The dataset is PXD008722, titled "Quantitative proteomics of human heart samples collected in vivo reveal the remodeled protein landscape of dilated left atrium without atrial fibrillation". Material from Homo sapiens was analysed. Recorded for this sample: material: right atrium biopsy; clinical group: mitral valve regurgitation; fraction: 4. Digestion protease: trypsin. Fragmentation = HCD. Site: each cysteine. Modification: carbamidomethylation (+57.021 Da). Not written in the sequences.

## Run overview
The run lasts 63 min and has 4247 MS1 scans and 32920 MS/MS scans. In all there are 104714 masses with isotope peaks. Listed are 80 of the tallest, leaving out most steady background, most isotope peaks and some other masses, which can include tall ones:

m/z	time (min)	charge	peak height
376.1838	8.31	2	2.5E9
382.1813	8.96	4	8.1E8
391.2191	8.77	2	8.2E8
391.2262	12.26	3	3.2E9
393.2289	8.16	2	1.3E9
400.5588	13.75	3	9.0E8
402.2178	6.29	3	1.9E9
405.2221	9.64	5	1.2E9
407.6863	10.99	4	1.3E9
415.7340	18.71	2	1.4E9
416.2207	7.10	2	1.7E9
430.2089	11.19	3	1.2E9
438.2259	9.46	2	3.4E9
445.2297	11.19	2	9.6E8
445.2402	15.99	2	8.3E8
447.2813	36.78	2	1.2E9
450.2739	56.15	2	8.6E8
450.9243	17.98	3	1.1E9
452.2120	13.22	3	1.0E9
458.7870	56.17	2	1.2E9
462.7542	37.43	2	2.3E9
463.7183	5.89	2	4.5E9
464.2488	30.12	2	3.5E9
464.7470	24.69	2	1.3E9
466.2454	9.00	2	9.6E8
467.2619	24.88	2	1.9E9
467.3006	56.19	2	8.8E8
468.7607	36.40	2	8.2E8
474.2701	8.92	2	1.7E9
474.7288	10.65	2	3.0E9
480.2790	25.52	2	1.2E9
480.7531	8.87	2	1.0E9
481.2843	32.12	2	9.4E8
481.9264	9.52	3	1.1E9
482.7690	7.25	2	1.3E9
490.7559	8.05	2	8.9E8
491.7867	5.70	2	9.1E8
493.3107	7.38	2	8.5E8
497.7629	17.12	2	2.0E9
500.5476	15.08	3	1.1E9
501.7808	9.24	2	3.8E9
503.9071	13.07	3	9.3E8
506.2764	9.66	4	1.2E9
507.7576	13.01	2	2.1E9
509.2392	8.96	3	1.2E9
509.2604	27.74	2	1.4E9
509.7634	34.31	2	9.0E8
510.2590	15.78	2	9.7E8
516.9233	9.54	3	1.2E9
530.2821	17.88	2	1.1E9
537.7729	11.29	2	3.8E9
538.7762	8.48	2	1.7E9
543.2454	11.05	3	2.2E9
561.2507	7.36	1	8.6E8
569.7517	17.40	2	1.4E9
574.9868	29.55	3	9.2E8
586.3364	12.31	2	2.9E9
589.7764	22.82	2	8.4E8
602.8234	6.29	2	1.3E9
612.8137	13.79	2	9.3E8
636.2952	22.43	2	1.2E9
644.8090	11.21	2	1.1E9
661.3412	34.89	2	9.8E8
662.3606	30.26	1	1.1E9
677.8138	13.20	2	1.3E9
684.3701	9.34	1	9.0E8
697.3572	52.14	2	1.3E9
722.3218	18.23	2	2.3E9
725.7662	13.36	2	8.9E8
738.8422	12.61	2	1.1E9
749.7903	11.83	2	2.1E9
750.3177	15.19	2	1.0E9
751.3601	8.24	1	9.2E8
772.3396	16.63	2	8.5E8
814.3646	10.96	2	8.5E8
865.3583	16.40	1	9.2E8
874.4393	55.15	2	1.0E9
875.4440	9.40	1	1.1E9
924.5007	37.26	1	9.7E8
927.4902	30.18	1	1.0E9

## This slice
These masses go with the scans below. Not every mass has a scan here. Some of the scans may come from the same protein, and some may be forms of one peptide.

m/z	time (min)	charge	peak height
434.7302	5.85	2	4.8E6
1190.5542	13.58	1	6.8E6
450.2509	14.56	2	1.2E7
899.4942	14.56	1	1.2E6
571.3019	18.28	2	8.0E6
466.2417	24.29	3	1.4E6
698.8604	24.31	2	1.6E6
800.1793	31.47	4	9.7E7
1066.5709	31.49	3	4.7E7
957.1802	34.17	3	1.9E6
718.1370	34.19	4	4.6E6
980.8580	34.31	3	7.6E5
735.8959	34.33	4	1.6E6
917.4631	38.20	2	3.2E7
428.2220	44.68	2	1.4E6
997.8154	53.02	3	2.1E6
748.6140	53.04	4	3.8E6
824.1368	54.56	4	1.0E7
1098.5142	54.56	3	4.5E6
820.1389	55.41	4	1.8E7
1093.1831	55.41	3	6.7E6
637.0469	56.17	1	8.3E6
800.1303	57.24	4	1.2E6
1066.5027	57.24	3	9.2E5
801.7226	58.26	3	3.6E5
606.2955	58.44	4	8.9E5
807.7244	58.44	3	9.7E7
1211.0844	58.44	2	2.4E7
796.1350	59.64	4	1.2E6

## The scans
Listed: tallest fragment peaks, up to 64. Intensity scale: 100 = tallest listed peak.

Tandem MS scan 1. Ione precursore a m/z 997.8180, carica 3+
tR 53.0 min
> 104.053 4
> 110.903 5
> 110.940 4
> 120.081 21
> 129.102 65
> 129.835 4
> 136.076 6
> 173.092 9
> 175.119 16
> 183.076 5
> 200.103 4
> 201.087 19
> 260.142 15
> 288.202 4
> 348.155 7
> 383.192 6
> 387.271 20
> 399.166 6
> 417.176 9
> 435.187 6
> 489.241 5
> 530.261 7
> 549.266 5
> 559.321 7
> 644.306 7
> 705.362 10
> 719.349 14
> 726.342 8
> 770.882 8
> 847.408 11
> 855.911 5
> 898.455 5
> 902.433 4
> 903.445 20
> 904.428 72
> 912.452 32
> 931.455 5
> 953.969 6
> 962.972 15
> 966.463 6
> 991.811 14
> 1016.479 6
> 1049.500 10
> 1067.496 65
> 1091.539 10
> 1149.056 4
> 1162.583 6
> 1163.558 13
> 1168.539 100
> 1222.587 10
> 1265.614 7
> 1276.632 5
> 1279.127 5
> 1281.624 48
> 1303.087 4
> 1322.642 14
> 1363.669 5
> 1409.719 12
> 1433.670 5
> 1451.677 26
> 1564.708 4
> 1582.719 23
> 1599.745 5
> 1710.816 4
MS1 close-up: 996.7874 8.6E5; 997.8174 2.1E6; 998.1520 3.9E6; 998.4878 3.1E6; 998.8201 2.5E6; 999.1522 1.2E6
Peak labels: 104.053 (imm M); 120.081 (imm F); 136.076 (imm Y); 173.092 (a2); 175.119 (y1); 183.076 (b2-H2O); 201.087 (b2); 260.142 (MK internal); 288.202 (y2); 348.155 (b3); 387.271 (y3); 417.176 (b4-H2O); 435.187 (b4); 530.261 (b5-H2O); 559.321 (y5); 644.306 (PTGEMK internal); 705.362 (y12++); 719.349 (y6); 726.342 (b13++); 770.882 (y13++); 847.408 (y7); 855.911 (b15++); 903.445 (b16-H2O++); 904.428 (y8); 912.452 (b16++); 953.969 (b17-H2O++); 962.972 (b17++); 966.463 (b8); 991.811 (precursor-H2O+++); 1049.500 (b9-H2O); 1091.539 (y19++); 1149.056 (y20++); 1168.539 (y10); 1222.587 (y21++); 1265.614 (b11); 1279.127 (y22++); 1281.624 (y11); 1303.087 (b23++); 1322.642 (b12); 1409.719 (y12); 1433.670 (b13-H2O); 1451.677 (b13); 1564.708 (b14-H2O); 1582.719 (b14); 1710.816 (b15)
Suggested sequence: EAFSLFDRTPTGEMKITYGQCGDVLR
Confidence in the match: 99%
Source protein: Myosin light chain 4 (MYL4, P12829)

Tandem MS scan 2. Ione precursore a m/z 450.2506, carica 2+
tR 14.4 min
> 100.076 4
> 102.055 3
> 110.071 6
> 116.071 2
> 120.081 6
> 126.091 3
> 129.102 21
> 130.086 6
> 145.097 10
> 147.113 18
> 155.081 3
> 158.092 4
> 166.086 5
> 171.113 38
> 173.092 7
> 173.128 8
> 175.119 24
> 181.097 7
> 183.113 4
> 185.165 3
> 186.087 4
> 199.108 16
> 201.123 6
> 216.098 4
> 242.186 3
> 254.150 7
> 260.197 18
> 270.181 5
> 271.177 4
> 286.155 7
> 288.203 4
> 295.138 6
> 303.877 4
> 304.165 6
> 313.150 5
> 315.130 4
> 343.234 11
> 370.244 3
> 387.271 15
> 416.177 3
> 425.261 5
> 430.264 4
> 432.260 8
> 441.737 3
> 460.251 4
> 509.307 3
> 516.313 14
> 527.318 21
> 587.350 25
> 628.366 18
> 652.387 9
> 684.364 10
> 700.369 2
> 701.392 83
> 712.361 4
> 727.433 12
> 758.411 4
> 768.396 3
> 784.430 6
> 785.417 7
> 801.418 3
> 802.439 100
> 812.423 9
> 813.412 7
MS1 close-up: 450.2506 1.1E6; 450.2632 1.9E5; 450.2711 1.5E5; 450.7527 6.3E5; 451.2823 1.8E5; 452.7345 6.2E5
Peak labels: 102.055 (imm E); 158.092 (y1-NH3); 171.113 (a2); 175.119 (y1); 181.097 (b2-H2O); 186.087 (NA internal); 199.108 (b2); 216.098 (TN internal); 271.177 (y2-NH3); 288.203 (y2); 295.138 (b3-H2O); 313.150 (b3); 315.130 (NAE internal); 370.244 (y3-NH3); 387.271 (y3); 416.177 (TNAE internal); 441.737 (precursor-NH3++); 516.313 (y4); 587.350 (y5); 684.364 (y6-NH3); 701.392 (y6); 784.430 (y7-H2O); 785.417 (y7-NH3); 802.439 (y7)
Suggested sequence: PTNAEVLR
Confidence in the match: 99%
Source protein: Myosin light chain 4 (MYL4, P12829)

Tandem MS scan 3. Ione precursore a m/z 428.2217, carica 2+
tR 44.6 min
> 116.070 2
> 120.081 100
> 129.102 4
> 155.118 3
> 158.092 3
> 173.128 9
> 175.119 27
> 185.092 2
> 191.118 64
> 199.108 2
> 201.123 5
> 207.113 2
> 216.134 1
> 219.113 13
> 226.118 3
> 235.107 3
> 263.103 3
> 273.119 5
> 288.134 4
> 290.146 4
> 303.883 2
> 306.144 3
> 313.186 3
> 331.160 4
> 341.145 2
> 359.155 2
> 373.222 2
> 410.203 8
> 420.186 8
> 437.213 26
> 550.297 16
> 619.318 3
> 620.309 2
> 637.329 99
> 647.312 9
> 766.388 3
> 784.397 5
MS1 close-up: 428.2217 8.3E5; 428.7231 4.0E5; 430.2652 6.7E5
Peak labels: 120.081 (imm F); 158.092 (y1-NH3); 173.128 (SL-CO internal); 175.119 (y1); 191.118 (a2); 201.123 (SL internal); 207.113 (FS-CO internal); 219.113 (b2); 235.107 (FS internal); 263.103 (FD internal); 273.119 (y2-NH3); 288.134 (b3-H2O); 290.146 (y2); 306.144 (b3); 420.186 (y3-NH3); 437.213 (y3); 550.297 (y4); 619.318 (y5-H2O); 620.309 (y5-NH3); 637.329 (y5); 766.388 (y6-H2O); 784.397 (y6)
Suggested sequence: AFSLFDR
Confidence in the match: 99%
Source protein: Myosin light chain 4 (MYL4, P12829)

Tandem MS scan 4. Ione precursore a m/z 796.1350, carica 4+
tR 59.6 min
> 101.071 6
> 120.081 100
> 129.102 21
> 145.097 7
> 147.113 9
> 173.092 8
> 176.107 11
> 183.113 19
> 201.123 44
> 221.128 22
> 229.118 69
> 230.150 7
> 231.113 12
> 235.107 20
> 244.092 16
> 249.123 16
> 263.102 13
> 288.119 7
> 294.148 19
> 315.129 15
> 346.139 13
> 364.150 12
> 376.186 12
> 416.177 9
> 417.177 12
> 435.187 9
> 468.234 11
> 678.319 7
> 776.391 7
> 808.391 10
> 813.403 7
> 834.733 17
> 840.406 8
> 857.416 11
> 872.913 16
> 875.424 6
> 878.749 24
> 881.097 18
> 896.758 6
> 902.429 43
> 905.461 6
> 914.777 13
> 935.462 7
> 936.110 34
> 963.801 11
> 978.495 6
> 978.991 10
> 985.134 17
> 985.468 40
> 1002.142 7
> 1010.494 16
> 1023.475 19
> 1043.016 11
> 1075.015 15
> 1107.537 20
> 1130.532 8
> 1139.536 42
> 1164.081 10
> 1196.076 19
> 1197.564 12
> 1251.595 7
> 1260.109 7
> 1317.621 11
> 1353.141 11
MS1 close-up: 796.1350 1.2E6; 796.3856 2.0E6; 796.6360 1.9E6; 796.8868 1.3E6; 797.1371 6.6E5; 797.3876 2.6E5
Peak labels: 101.071 (imm Q); 120.081 (imm F); 129.102 (y1-H2O); 145.097 (TA-CO internal); 147.113 (y1); 173.092 (TA internal); 201.123 (a2); 221.128 (FT-CO internal); 229.118 (b2); 230.150 (y2-CH4SO); 231.113 (FT-H2O internal); 235.107 (FS internal); 244.092 (DQ internal); 249.123 (FT internal); 263.102 (DF internal); 288.119 (TAD internal); 294.148 (y2); 315.129 (ADQ internal); 346.139 (DFT-H2O internal); 364.150 (DFT internal); 376.186 (b3); 416.177 (TADQ internal); 435.187 (DFTA internal); 468.234 (y8++); 776.391 (y14-CH4SO++); 808.391 (y14++); 840.406 (y21+++); 872.913 (y15++); 878.749 (y22+++); 902.429 (y23+++); 935.462 (y8); 936.110 (y24+++); 978.495 (y17-CH4SO++); 978.991 (y17-CH4SO++ 13C); 985.134 (y25+++); 985.468 (y25+++ 13C); 1010.494 (y17++); 1023.475 (y26+++); 1043.016 (y18-CH4SO++); 1075.015 (y18++); 1107.537 (y19-CH4SO++); 1130.532 (y19-H2O++); 1139.536 (y19++); 1164.081 (y20-CH4SO++); 1196.076 (y20++); 1197.564 (y10); 1251.595 (y21-NH3++); 1260.109 (y21++); 1317.621 (y22++); 1353.141 (y23++)
Suggested sequence: IDFTADQIEEFKEAFSLFDRTPTGEM(ox)K
Confidence in the match: 99%
Source protein: Myosin light chain 4 (MYL4, P12829)

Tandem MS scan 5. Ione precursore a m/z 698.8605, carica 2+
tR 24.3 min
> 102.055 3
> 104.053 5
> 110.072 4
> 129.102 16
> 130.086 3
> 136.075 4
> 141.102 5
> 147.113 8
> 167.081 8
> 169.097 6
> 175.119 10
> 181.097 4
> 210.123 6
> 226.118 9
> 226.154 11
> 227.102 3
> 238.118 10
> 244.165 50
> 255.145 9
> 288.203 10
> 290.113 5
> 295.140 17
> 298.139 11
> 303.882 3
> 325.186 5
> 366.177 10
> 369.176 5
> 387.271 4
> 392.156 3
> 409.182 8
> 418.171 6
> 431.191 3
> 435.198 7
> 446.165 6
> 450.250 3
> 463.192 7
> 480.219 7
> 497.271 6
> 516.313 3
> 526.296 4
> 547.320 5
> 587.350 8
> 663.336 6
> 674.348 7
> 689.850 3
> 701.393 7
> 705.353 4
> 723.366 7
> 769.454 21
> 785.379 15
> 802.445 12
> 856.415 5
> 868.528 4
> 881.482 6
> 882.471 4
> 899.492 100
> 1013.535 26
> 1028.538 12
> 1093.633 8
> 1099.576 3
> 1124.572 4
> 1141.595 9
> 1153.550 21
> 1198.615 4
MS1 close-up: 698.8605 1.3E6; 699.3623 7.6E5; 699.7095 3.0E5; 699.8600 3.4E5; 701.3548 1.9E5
Peak labels: 102.055 (imm E); 129.102 (y1-H2O); 130.086 (y1-NH3); 141.102 (a2); 147.113 (y1); 169.097 (b2); 226.154 (y2-H2O); 244.165 (y2); 298.139 (b3); 369.176 (b4); 431.191 (PAFD internal); 663.336 (y12++); 674.348 (y6); 689.850 (precursor-H2O++); 705.353 (b7-H2O); 723.366 (b7); 785.379 (y7-H2O); 1028.538 (y9); 1099.576 (y10); 1153.550 (b11)
Suggested sequence: APEAPKEPAFDPK
Confidence in the match: 99%
Source protein: Myosin light chain 4 (MYL4, P12829)

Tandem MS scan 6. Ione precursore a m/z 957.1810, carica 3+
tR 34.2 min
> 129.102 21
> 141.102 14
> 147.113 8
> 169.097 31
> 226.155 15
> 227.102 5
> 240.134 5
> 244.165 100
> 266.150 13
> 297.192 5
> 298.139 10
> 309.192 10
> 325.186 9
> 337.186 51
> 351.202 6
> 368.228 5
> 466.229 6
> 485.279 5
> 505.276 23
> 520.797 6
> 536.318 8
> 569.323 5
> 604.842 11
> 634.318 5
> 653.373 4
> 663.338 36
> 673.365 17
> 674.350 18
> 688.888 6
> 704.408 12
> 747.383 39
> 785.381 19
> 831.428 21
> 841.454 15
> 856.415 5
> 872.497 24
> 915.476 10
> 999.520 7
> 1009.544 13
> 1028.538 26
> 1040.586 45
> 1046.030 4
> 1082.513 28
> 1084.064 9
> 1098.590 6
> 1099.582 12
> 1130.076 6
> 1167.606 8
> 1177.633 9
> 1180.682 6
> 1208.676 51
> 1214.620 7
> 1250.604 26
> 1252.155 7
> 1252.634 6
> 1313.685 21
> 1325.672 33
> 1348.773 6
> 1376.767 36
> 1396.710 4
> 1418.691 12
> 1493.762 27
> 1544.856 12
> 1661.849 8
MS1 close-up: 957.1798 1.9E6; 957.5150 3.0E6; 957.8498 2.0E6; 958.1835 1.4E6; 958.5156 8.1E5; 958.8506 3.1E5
Compared with scan 5, this peptide measures about 1472.81 Da heavier. Shared peaks include scan 5's y1, y2, y6, y9, y10 and y12++.
Peak labels: 129.102 (y1-H2O); 141.102 (PA-CO internal); 147.113 (y1); 169.097 (PA internal); 226.155 (y2-H2O); 227.102 (PE internal); 240.134 (APA internal); 244.165 (y2); 266.150 (PAP internal); 297.192 (b3); 298.139 (APE internal); 337.186 (PAPA internal); 351.202 (b4-NH3); 368.228 (b4); 466.229 (PAPEA internal); 485.279 (b11++); 505.276 (PAPAPA internal); 520.797 (b12++); 536.318 (b6); 569.323 (b13++); 604.842 (b14++); 653.373 (b15++); 663.338 (y12++); 674.350 (y6); 688.888 (b16++); 704.408 (b8); 747.383 (y14++); 785.381 (y7-H2O); 831.428 (y16++); 872.497 (b10); 915.476 (y18++); 999.520 (y20++); 1028.538 (y9); 1040.586 (b12); 1098.590 (b24++); 1099.582 (y10); 1167.606 (y24++); 1180.682 (a14); 1208.676 (b14); 1313.685 (b28++); 1325.672 (y12); 1348.773 (a16); 1376.767 (b16); 1396.710 (y13); 1493.762 (y14); 1544.856 (b18); 1661.849 (y16)
Suggested sequence: AKPAPAPAPAPAPAPAPAPEAPKEPAFDPK
Confidence in the match: 98%
Source protein: Myosin light chain 4 (MYL4, P12829)

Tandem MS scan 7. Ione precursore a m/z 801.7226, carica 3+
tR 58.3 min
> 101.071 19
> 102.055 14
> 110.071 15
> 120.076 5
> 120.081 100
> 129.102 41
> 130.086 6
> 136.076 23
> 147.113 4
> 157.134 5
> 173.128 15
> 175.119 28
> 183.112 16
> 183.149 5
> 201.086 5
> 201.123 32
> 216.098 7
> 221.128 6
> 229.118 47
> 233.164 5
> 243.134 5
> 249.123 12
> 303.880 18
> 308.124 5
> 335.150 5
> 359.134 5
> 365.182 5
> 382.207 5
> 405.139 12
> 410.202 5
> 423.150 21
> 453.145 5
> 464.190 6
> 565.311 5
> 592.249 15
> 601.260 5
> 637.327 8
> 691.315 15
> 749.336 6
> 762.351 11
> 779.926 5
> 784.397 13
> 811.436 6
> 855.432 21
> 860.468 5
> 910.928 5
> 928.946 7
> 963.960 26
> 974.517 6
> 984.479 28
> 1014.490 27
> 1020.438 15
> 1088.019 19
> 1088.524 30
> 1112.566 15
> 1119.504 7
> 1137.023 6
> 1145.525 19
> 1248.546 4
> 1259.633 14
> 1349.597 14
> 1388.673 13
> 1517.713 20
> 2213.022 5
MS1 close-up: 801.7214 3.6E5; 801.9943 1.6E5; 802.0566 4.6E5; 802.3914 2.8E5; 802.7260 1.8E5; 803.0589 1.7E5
Against scan 3, the neutral mass is about 1547.72 Da heavier. Recurring here: that scan's y1, y5 and y6.
Peak labels: 101.071 (imm Q); 102.055 (imm E); 120.081 (imm F); 175.119 (y1); 201.086 (EA internal); 201.123 (a2); 221.128 (FT-CO internal); 229.118 (b2); 243.134 (IE internal); 249.123 (FT internal); 410.202 (AD(-h2o)QI internal); 637.327 (y5); 784.397 (y6); 855.432 (y7); 963.960 (y16++); 984.479 (y8); 1014.490 (y17++); 1088.019 (y18++); 1088.524 (y18++ 13C); 1112.566 (y9); 1137.023 (y19-NH3++); 1145.525 (y19++); 1259.633 (y10); 1388.673 (y11); 1517.713 (y12)
Suggested sequence: IDFTAD(-h2o)QIEEFKEAFSLFDR
Confidence in the match: 80%
Source protein: Myosin light chain 4 (MYL4, P12829), if the peptide is right

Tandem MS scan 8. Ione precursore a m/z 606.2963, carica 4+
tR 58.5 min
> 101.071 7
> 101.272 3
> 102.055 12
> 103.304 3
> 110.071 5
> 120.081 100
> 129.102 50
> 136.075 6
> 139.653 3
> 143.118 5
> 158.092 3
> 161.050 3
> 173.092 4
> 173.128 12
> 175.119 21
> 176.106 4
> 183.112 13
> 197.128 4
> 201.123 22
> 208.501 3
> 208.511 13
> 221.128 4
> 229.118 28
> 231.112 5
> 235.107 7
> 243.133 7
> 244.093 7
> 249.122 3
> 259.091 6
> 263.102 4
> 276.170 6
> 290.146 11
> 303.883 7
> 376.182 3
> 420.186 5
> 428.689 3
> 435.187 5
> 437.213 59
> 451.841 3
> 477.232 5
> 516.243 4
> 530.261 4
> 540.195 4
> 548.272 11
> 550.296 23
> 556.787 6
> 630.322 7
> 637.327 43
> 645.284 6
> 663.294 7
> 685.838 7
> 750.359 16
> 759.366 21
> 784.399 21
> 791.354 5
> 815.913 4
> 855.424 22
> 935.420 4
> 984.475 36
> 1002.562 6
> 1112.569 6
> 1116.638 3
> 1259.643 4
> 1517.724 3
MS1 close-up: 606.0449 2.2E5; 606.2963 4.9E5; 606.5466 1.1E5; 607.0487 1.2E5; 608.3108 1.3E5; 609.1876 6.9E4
Peak labels: 101.071 (imm Q); 102.055 (imm E); 120.081 (imm F); 158.092 (y1-NH3); 173.092 (TA internal); 175.119 (y1); 201.123 (a2); 221.128 (FT-CO internal); 229.118 (b2); 231.112 (FT-H2O internal); 235.107 (FS internal); 243.133 (IE internal); 244.093 (DQ internal); 249.122 (FT internal); 259.091 (EE internal); 263.102 (DF internal); 276.170 (FK internal); 290.146 (y2); 376.182 (b3); 420.186 (y3-NH3); 435.187 (DFTA internal); 437.213 (y3); 477.232 (b4); 530.261 (b5-H2O); 548.272 (b5); 550.296 (y4); 556.787 (y9++); 630.322 (y10++); 637.327 (y5); 645.284 (b6-H2O); 663.294 (b6); 685.838 (y11-H2O++); 750.359 (y12-H2O++); 759.366 (y12++); 784.399 (y6); 791.354 (b7); 815.913 (y13++); 855.424 (y7); 984.475 (y8); 1112.569 (y9); 1259.643 (y10); 1517.724 (y12)
Suggested sequence: IDFTADQIEEFKEAFSLFDR as its M+1 isotope
Confidence in the match: 99%
Source protein: Myosin light chain 4 (MYL4, P12829)

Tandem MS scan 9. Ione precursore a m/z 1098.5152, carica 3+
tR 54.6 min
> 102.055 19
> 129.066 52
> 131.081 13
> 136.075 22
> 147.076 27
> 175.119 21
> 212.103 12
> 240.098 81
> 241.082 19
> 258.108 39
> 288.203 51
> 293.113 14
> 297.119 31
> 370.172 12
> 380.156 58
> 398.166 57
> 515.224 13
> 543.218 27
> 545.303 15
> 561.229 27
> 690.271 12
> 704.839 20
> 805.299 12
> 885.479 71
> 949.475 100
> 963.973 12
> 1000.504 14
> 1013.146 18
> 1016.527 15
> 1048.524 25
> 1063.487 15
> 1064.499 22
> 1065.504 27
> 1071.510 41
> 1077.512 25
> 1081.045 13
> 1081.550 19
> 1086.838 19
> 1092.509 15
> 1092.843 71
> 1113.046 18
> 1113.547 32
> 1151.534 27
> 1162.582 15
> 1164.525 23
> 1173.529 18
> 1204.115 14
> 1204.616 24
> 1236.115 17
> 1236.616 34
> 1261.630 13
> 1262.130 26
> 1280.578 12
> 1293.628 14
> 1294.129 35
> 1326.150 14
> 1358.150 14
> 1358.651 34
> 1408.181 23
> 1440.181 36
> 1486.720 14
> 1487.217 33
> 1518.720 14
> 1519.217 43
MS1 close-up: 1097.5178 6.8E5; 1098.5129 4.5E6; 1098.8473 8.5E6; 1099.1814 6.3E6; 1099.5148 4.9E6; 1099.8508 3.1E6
Peak labels: 102.055 (a1); 129.066 (GA internal); 136.075 (imm Y); 175.119 (y1); 240.098 (b2-H2O); 241.082 (b2-NH3); 258.108 (b2); 288.203 (y2); 293.113 (YE internal); 297.119 (b3-H2O); 398.166 (b4-H2O); 545.303 (y5); 561.229 (b5-H2O); 690.271 (b6-H2O); 704.839 (y13++); 805.299 (b7-H2O); 885.479 (y9-CH4SO); 949.475 (y9); 1000.504 (y10-CH4SO); 1016.527 (y19-CH4SO++); 1048.524 (y19++); 1063.487 (b18-NH3++); 1064.499 (y10); 1065.504 (y10 13C); 1081.045 (y20-CH4SO++); 1081.550 (y20-CH4SO++ 13C); 1092.509 (precursor-H2O+++); 1092.843 (precursor-NH3+++); 1113.046 (y20++); 1113.547 (y20++ 13C); 1151.534 (y11); 1162.582 (y21++); 1164.525 (b20-NH3++); 1204.115 (y22-CH4SO++); 1204.616 (y22-CH4SO++ 13C); 1236.115 (y22++); 1236.616 (y22++ 13C); 1261.630 (y23-CH4SO++); 1262.130 (y23-CH4SO++ 13C); 1280.578 (y12); 1293.628 (y23++); 1294.129 (y23++ 13C); 1326.150 (y24-CH4SO++); 1358.150 (y24++); 1358.651 (y24++ 13C); 1486.720 (y27-CH4SO++); 1487.217 (y27-CH4SO++ 13C); 1518.720 (y27++); 1519.217 (y27++ 13C)
Suggested sequence: EQGTYEDFVEGLRVFDKESN(deam)GTVM(ox)GAELR
Confidence in the match: 99%
Source protein: Myosin light chain 4 (MYL4, P12829)

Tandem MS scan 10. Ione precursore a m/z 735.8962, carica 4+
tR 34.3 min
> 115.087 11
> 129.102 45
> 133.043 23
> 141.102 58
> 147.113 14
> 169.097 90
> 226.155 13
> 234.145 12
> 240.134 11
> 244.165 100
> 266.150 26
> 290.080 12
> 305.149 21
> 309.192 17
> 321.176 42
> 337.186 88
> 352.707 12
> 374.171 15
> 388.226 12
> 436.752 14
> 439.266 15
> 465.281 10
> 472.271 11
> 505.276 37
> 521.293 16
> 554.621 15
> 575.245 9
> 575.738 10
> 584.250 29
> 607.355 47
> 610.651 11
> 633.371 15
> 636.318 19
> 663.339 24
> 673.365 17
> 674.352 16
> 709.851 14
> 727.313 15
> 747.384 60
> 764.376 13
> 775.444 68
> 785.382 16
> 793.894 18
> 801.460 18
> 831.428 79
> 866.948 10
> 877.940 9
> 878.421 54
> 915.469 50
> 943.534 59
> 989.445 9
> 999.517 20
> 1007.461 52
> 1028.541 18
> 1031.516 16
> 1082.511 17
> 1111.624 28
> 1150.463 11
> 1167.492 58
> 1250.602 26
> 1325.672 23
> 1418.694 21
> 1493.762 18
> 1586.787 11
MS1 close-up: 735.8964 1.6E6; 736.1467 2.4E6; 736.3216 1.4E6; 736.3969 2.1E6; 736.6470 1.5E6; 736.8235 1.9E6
Against scan 6, this peptide measures about 71.03 Da heavier. Shared peaks include that scan's y9, y12, y12++, y14, y14++, y16++, y18++ and y20++. Shifted by that mass: scan 6's b4 to 439.266 (b5 here), b6 to 607.355 (b7 here), b8 to 775.444 (b9 here), b10 to 943.534 (b11 here), b12 to 1111.624 (b13 here).
Peak labels: 115.087 (a2); 129.102 (y1-H2O); 141.102 (PA-CO internal); 147.113 (y1); 169.097 (PA internal); 226.155 (y2-H2O); 240.134 (APA internal); 244.165 (y2); 266.150 (PAP internal); 337.186 (PAPA internal); 352.707 (b8++); 388.226 (b9++); 436.752 (b10++); 439.266 (b5); 472.271 (b11++); 505.276 (PAPAPA internal); 554.621 (y16+++); 607.355 (b7); 610.651 (y18+++); 663.339 (y12++); 674.352 (y6); 747.384 (y14++); 775.444 (b9); 785.382 (y7-H2O); 831.428 (y16++); 866.948 (y17++); 915.469 (y18++); 943.534 (b11); 999.517 (y20++); 1028.541 (y9); 1111.624 (b13); 1325.672 (y12); 1493.762 (y14)
Suggested sequence: AAKPAPAPAPAPAPAPAPAPEAPKEPAFDPK
Confidence in the match: 99%
Source protein: Myosin light chain 4 (MYL4, P12829)

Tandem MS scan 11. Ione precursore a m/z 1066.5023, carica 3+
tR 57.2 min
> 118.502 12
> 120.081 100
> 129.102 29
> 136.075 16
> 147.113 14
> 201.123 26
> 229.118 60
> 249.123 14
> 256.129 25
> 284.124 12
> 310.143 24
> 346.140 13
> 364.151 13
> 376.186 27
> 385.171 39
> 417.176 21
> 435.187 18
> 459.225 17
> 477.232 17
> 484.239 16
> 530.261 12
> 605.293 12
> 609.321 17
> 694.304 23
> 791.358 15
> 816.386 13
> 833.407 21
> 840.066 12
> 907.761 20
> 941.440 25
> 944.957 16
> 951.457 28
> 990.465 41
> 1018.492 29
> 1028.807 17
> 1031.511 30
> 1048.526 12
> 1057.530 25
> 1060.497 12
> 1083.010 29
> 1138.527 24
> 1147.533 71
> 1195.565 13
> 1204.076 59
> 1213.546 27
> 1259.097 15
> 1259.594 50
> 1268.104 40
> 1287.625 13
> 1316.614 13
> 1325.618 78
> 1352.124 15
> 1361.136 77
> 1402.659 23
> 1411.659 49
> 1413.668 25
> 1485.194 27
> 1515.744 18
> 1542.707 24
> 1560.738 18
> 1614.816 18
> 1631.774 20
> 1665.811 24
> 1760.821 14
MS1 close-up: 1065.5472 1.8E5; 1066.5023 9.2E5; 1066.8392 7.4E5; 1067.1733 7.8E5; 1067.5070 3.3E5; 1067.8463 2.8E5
Compared with scan 4, this peptide measures about 15.97 Da heavier. Shared peaks include scan 4's b2, b3 and y1. Shifted by that mass, divided by the ion's charge: scan 4's y8 to 951.457, y10 to 1213.546, y14++ to 816.386, y17++ to 1018.492, y18++ to 1083.010.
Peak labels: 120.081 (imm F); 129.102 (y1-H2O); 147.113 (y1); 201.123 (a2); 229.118 (b2); 249.123 (FT internal); 256.129 (PTG internal); 310.143 (y2); 346.140 (DFT-H2O internal); 364.151 (DFT internal); 376.186 (b3); 385.171 (PTGE internal); 435.187 (DFTA internal); 459.225 (b4-H2O); 477.232 (b4); 530.261 (b5-H2O); 694.304 (y6); 791.358 (b7); 816.386 (y14++); 941.440 (y24+++); 944.957 (y16++); 951.457 (y8); 990.465 (y25+++); 1018.492 (y17++); 1028.807 (y26+++); 1060.497 (precursor-H2O+++); 1083.010 (y18++); 1138.527 (y19-H2O++); 1147.533 (y19++); 1195.565 (y20-NH3++); 1204.076 (y20++); 1213.546 (y10); 1259.097 (y21-H2O++); 1259.594 (y21-NH3++); 1268.104 (y21++); 1316.614 (y22-H2O++); 1325.618 (y22++); 1352.124 (y23-H2O++); 1361.136 (y23++); 1402.659 (y24-H2O++); 1411.659 (y24++); 1413.668 (y12); 1485.194 (y25++); 1542.707 (y26++); 1560.738 (y13); 1631.774 (y14); 1760.821 (y15)
Suggested sequence: IDFTADQIEEFKEAFSLFDRTPTGEM(diox)K
Confidence in the match: 90%
Source protein: Myosin light chain 4 (MYL4, P12829)

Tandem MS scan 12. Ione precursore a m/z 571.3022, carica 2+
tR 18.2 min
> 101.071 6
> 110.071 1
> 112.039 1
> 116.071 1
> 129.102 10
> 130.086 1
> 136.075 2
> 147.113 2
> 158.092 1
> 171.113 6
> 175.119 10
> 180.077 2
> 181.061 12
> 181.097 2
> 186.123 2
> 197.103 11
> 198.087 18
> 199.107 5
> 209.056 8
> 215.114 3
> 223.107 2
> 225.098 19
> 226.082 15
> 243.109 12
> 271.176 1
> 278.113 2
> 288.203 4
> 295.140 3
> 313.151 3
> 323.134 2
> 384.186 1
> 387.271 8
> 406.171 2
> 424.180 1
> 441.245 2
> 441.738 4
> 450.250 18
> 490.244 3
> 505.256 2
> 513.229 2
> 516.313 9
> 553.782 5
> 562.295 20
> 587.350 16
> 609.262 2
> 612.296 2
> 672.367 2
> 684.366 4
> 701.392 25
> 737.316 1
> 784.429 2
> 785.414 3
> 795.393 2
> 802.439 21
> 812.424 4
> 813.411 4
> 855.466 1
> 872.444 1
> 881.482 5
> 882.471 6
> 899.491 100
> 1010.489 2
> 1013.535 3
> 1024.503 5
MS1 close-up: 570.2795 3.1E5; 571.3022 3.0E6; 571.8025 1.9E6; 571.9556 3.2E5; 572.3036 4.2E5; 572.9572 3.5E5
Against scan 2, this peptide measures about 242.10 Da heavier. Recurring here: that scan's y1, y2, y3, y4, y5, y6 and y7.
Peak labels: 101.071 (a1); 158.092 (y1-NH3); 171.113 (PT-CO internal); 175.119 (y1); 181.097 (PT-H2O internal); 199.107 (PT internal); 215.114 (a2); 225.098 (b2-H2O); 226.082 (b2-NH3); 243.109 (b2); 271.176 (y2-NH3); 288.203 (y2); 295.140 (NPT-H2O internal); 313.151 (NPT internal); 323.134 (b3-NH3); 384.186 (PTNA internal); 387.271 (y3); 424.180 (b4-NH3); 441.245 (y8-H2O++); 441.738 (y8-NH3++); 450.250 (y8++); 513.229 (PTNAE internal); 516.313 (y4); 562.295 (precursor-H2O++); 587.350 (y5); 609.262 (b6-NH3); 612.296 (PTNAEV internal); 684.366 (y6-NH3); 701.392 (y6); 737.316 (b7-H2O); 784.429 (y7-H2O); 785.414 (y7-NH3); 802.439 (y7); 881.482 (y8-H2O); 882.471 (y8-NH3); 899.491 (y8); 1013.535 (y9)
Suggested sequence: QNPTNAEVLR
Confidence in the match: 99%
Source protein: Myosin light chain 4 (MYL4, P12829)

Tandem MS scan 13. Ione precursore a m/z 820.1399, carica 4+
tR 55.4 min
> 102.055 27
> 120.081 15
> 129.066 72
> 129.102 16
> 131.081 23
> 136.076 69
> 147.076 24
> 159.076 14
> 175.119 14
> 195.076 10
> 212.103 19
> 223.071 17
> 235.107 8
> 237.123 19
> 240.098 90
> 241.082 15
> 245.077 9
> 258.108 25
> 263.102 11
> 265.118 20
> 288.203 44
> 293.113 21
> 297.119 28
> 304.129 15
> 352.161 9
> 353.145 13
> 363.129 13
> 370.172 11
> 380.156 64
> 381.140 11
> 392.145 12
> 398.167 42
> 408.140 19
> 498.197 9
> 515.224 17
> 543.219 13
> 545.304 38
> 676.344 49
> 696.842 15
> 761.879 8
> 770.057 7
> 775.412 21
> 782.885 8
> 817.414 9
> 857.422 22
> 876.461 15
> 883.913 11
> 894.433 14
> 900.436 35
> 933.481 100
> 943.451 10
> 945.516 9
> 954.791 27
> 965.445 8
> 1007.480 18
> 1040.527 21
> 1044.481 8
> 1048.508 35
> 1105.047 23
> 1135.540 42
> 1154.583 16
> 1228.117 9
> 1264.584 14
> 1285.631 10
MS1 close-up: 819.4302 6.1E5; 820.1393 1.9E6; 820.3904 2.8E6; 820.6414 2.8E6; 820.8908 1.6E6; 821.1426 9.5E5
Compared with scan 9, the neutral mass is about 15.99 Da lighter. Recurring here: that scan's b2, y1, y2 and y5. Shifted by that mass, divided by the ion's charge: scan 9's y9 to 933.481, y10 to 1048.508, y11 to 1135.540, y12 to 1264.584, y13++ to 696.842.
Peak labels: 102.055 (a1); 120.081 (imm F); 129.066 (GA internal); 131.081 (GT-CO internal); 136.076 (imm Y); 159.076 (GT internal); 175.119 (y1); 235.107 (DF-CO internal); 237.123 (TY-CO internal); 240.098 (b2-H2O); 241.082 (b2-NH3); 245.077 (ED internal); 258.108 (b2); 263.102 (DF internal); 265.118 (TY internal); 288.203 (y2); 293.113 (YE internal); 297.119 (b3-H2O); 392.145 (EDF internal); 398.167 (b4-H2O); 408.140 (YED internal); 545.304 (y5); 676.344 (y6); 696.842 (y13++); 770.057 (y21+++); 775.412 (y7); 857.422 (y23+++); 876.461 (y8); 900.436 (y24+++); 933.481 (y9); 954.791 (y25+++); 1007.480 (b17++); 1040.527 (y19++); 1048.508 (y10); 1105.047 (y20++); 1135.540 (y11); 1154.583 (y21++); 1228.117 (y22++); 1264.584 (y12); 1285.631 (y23++)
Suggested sequence: EQGTYEDFVEGLRVFDKESN(deam)GTVMGAELR
Confidence in the match: 99%
Source protein: Myosin light chain 4 (MYL4, P12829)

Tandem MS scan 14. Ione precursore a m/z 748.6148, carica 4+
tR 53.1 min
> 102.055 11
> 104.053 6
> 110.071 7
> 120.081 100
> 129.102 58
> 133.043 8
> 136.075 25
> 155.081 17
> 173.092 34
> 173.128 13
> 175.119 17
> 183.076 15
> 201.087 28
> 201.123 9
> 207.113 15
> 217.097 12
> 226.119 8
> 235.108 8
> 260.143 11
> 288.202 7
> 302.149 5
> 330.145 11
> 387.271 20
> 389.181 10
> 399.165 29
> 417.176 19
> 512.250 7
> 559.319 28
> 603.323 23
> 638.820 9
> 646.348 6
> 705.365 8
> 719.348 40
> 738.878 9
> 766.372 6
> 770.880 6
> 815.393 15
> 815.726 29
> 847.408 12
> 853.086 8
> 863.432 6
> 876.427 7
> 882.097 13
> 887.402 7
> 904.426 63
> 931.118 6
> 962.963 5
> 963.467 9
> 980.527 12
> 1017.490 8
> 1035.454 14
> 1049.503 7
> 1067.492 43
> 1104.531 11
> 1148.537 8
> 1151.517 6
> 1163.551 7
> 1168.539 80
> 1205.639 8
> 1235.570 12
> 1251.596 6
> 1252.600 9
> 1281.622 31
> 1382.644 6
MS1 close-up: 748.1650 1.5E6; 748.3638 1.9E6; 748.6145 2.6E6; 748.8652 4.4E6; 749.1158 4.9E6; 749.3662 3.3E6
The same neutral mass as scan 1, in a different charge state and at about the same time. Recurring here: that scan's y5, y6, y7, y8, y10, y11, y12++ and y13++.
Peak labels: 102.055 (a1); 104.053 (imm M); 120.081 (imm F); 133.043 (imm C(cam)); 136.075 (imm Y); 173.092 (a2); 173.128 (SL-CO internal); 175.119 (y1); 183.076 (b2-H2O); 201.087 (b2); 201.123 (SL internal); 207.113 (FS-CO internal); 217.097 (FS-H2O internal); 235.108 (FS internal); 260.143 (MK internal); 288.202 (y2); 330.145 (b3-H2O); 387.271 (y3); 389.181 (EMK internal); 417.176 (b4-H2O); 559.319 (y5); 705.365 (y12++); 719.348 (y6); 766.372 (y20+++); 770.880 (y13++); 815.393 (y21+++); 815.726 (y21+++ 13C); 847.408 (y7); 853.086 (y22+++); 882.097 (y23+++); 887.402 (y8-NH3); 904.426 (y8); 931.118 (y24+++); 1049.503 (b9-H2O); 1067.492 (y9); 1151.517 (y10-NH3); 1168.539 (y10); 1281.622 (y11)
Suggested sequence: EAFSLFDRTPTGEMKITYGQCGDVLR
Confidence in the match: 99%
Source protein: Myosin light chain 4 (MYL4, P12829)

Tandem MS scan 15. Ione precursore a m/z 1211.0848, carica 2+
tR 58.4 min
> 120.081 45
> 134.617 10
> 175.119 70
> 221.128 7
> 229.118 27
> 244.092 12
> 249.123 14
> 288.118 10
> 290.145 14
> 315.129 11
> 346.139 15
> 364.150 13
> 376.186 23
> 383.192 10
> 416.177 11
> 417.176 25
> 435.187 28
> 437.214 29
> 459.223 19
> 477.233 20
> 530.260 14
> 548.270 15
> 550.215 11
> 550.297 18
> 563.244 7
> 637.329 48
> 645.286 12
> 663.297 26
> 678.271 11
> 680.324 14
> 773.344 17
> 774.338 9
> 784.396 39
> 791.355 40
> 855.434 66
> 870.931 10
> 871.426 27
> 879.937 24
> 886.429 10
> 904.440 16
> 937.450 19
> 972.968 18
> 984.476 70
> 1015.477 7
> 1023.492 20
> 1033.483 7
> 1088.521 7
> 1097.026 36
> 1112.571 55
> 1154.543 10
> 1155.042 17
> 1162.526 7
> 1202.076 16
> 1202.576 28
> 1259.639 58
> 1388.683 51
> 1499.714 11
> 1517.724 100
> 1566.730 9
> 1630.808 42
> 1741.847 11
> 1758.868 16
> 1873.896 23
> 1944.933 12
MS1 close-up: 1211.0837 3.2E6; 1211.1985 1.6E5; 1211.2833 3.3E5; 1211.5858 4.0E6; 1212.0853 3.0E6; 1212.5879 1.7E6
Against scan 3, the neutral mass is about 1565.73 Da heavier. Shared peaks include that scan's y1, y2, y3, y4, y5 and y6.
Peak labels: 120.081 (imm F); 175.119 (y1); 221.128 (FT-CO internal); 229.118 (b2); 244.092 (DQ internal); 249.123 (FT internal); 288.118 (TAD internal); 290.145 (y2); 315.129 (ADQ internal); 346.139 (DFT-H2O internal); 364.150 (DFT internal); 376.186 (b3); 416.177 (TADQ internal); 435.187 (DFTA internal); 437.214 (y3); 459.223 (b4-H2O); 477.233 (b4); 530.260 (b5-H2O); 548.270 (b5); 550.297 (y4); 637.329 (y5); 645.286 (b6-H2O); 663.297 (b6); 773.344 (b7-H2O); 784.396 (y6); 791.355 (b7); 855.434 (y7); 870.931 (y14-H2O++); 871.426 (y14-NH3++); 879.937 (y14++); 886.429 (b8-H2O); 904.440 (b8); 937.450 (y15++); 972.968 (y16++); 984.476 (y8); 1015.477 (b9-H2O); 1023.492 (y17++); 1033.483 (b9); 1088.521 (y18-NH3++); 1097.026 (y18++); 1112.571 (y9); 1154.543 (y19++); 1155.042 (y19++ 13C); 1162.526 (b10); 1202.076 (precursor-H2O++); 1202.576 (precursor-NH3++); 1259.639 (y10); 1388.683 (y11); 1499.714 (y12-H2O); 1517.724 (y12); 1566.730 (b13); 1630.808 (y13); 1741.847 (y14-NH3); 1758.868 (y14); 1873.896 (y15); 1944.933 (y16)
Suggested sequence: IDFTADQIEEFKEAFSLFDR
Confidence in the match: 99%
Source protein: Myosin light chain 4 (MYL4, P12829)

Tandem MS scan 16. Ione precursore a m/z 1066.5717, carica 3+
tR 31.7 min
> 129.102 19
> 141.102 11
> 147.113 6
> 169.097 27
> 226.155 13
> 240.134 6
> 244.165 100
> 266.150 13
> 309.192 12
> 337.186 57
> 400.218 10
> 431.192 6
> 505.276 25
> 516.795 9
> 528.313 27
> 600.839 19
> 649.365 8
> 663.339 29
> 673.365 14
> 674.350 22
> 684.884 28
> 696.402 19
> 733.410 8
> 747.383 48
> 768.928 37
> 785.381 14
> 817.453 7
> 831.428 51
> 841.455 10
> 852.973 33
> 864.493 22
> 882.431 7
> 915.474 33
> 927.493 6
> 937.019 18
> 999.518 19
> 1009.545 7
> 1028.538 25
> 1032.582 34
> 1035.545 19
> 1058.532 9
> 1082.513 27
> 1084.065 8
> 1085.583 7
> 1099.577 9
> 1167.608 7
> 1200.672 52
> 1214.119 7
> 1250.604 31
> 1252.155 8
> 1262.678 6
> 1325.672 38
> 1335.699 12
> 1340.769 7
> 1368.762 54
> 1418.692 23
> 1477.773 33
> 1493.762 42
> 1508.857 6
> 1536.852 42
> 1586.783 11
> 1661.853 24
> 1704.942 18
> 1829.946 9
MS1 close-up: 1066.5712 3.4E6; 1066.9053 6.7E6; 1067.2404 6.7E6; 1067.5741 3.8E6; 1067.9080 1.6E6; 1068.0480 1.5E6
Compared with scan 10, this peptide measures about 257.14 Da heavier. Recurring here: that scan's y9, y12, y12++, y14, y14++, y16++, y18++ and y20++. Moved by the same mass, divided by the ion's charge: scan 10's b5 to 696.402 (b7 here), b7 to 864.493 (b9 here), b9 to 1032.582 (b11 here), b9++ to 516.795 (b11++ here), b11 to 1200.672 (b13 here).
Peak labels: 129.102 (y1-H2O); 141.102 (PA-CO internal); 147.113 (y1); 169.097 (PA internal); 226.155 (y2-H2O); 240.134 (b2-H2O); 244.165 (y2); 266.150 (PAP internal); 337.186 (PAPA internal); 400.218 (b4); 431.192 (PAFD internal); 505.276 (PAPAPA internal); 516.795 (b11++); 528.313 (b5); 600.839 (b13++); 649.365 (b14++); 663.339 (y12++); 674.350 (y6); 684.884 (b15++); 696.402 (b7); 733.410 (b16++); 747.383 (y14++); 768.928 (b17++); 785.381 (y7-H2O); 817.453 (b18++); 831.428 (y16++); 852.973 (b19++); 864.493 (b9); 915.474 (y18++); 937.019 (b21++); 999.518 (y20++); 1028.538 (y9); 1032.582 (b11); 1085.583 (b24++); 1099.577 (y10); 1167.608 (y24++); 1200.672 (b13); 1262.678 (b27++); 1325.672 (y12); 1335.699 (y28++); 1340.769 (a15); 1368.762 (b15); 1477.773 (b31++); 1493.762 (y14); 1508.857 (a17); 1536.852 (b17); 1661.853 (y16); 1704.942 (b19); 1829.946 (y18)
Suggested sequence: KEAAKPAPAPAPAPAPAPAPAPEAPKEPAFDPK
Confidence in the match: 99%
Source protein: Myosin light chain 4 (MYL4, P12829)

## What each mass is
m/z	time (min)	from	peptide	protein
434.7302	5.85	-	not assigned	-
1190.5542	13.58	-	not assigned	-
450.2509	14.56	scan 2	PTNAEVLR	MYL4
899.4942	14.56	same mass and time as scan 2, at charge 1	PTNAEVLR	MYL4
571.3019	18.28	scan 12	QNPTNAEVLR	MYL4
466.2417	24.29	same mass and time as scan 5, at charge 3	APEAPKEPAFDPK	MYL4
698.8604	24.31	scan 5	APEAPKEPAFDPK	MYL4
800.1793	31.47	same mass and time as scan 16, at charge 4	KEAAKPAPAPAPAPAPAPAPAPEAPKEPAFDPK	MYL4
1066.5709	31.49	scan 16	KEAAKPAPAPAPAPAPAPAPAPEAPKEPAFDPK	MYL4
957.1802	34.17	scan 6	AKPAPAPAPAPAPAPAPAPEAPKEPAFDPK	MYL4
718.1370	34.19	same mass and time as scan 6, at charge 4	AKPAPAPAPAPAPAPAPAPEAPKEPAFDPK	MYL4
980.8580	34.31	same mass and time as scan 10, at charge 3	AAKPAPAPAPAPAPAPAPAPEAPKEPAFDPK	MYL4
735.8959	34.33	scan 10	AAKPAPAPAPAPAPAPAPAPEAPKEPAFDPK	MYL4
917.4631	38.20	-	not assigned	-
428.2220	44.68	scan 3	AFSLFDR	MYL4
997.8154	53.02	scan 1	EAFSLFDRTPTGEMKITYGQCGDVLR	MYL4
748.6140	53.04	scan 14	EAFSLFDRTPTGEMKITYGQCGDVLR	MYL4
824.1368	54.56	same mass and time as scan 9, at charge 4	EQGTYEDFVEGLRVFDKESN(deam)GTVM(ox)GAELR	MYL4
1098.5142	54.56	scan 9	EQGTYEDFVEGLRVFDKESN(deam)GTVM(ox)GAELR	MYL4
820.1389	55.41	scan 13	EQGTYEDFVEGLRVFDKESN(deam)GTVMGAELR	MYL4
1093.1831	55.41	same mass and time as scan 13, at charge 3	EQGTYEDFVEGLRVFDKESN(deam)GTVMGAELR	MYL4
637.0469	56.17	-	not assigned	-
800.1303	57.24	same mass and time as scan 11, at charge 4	IDFTADQIEEFKEAFSLFDRTPTGEM(diox)K	MYL4
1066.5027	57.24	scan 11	IDFTADQIEEFKEAFSLFDRTPTGEM(diox)K	MYL4
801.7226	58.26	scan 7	IDFTAD(-h2o)QIEEFKEAFSLFDR (uncertain)	MYL4, if the peptide is right
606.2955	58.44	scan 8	IDFTADQIEEFKEAFSLFDR as its M+1 isotope	MYL4
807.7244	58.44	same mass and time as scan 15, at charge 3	IDFTADQIEEFKEAFSLFDR	MYL4
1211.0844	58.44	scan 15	IDFTADQIEEFKEAFSLFDR	MYL4
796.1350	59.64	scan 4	IDFTADQIEEFKEAFSLFDRTPTGEM(ox)K	MYL4

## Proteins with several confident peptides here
- Scans 1, 2, 3, 4, 5, 6, 8, 9, 10, 11, 12, 13, 14, 15 and 16: 11 peptides of Myosin light chain 4 (MYL4, P12829). These scans cover residues 10-42, 46-83, 87-96 and 128-156 of its 197 residues. Scan 7 may belong here too.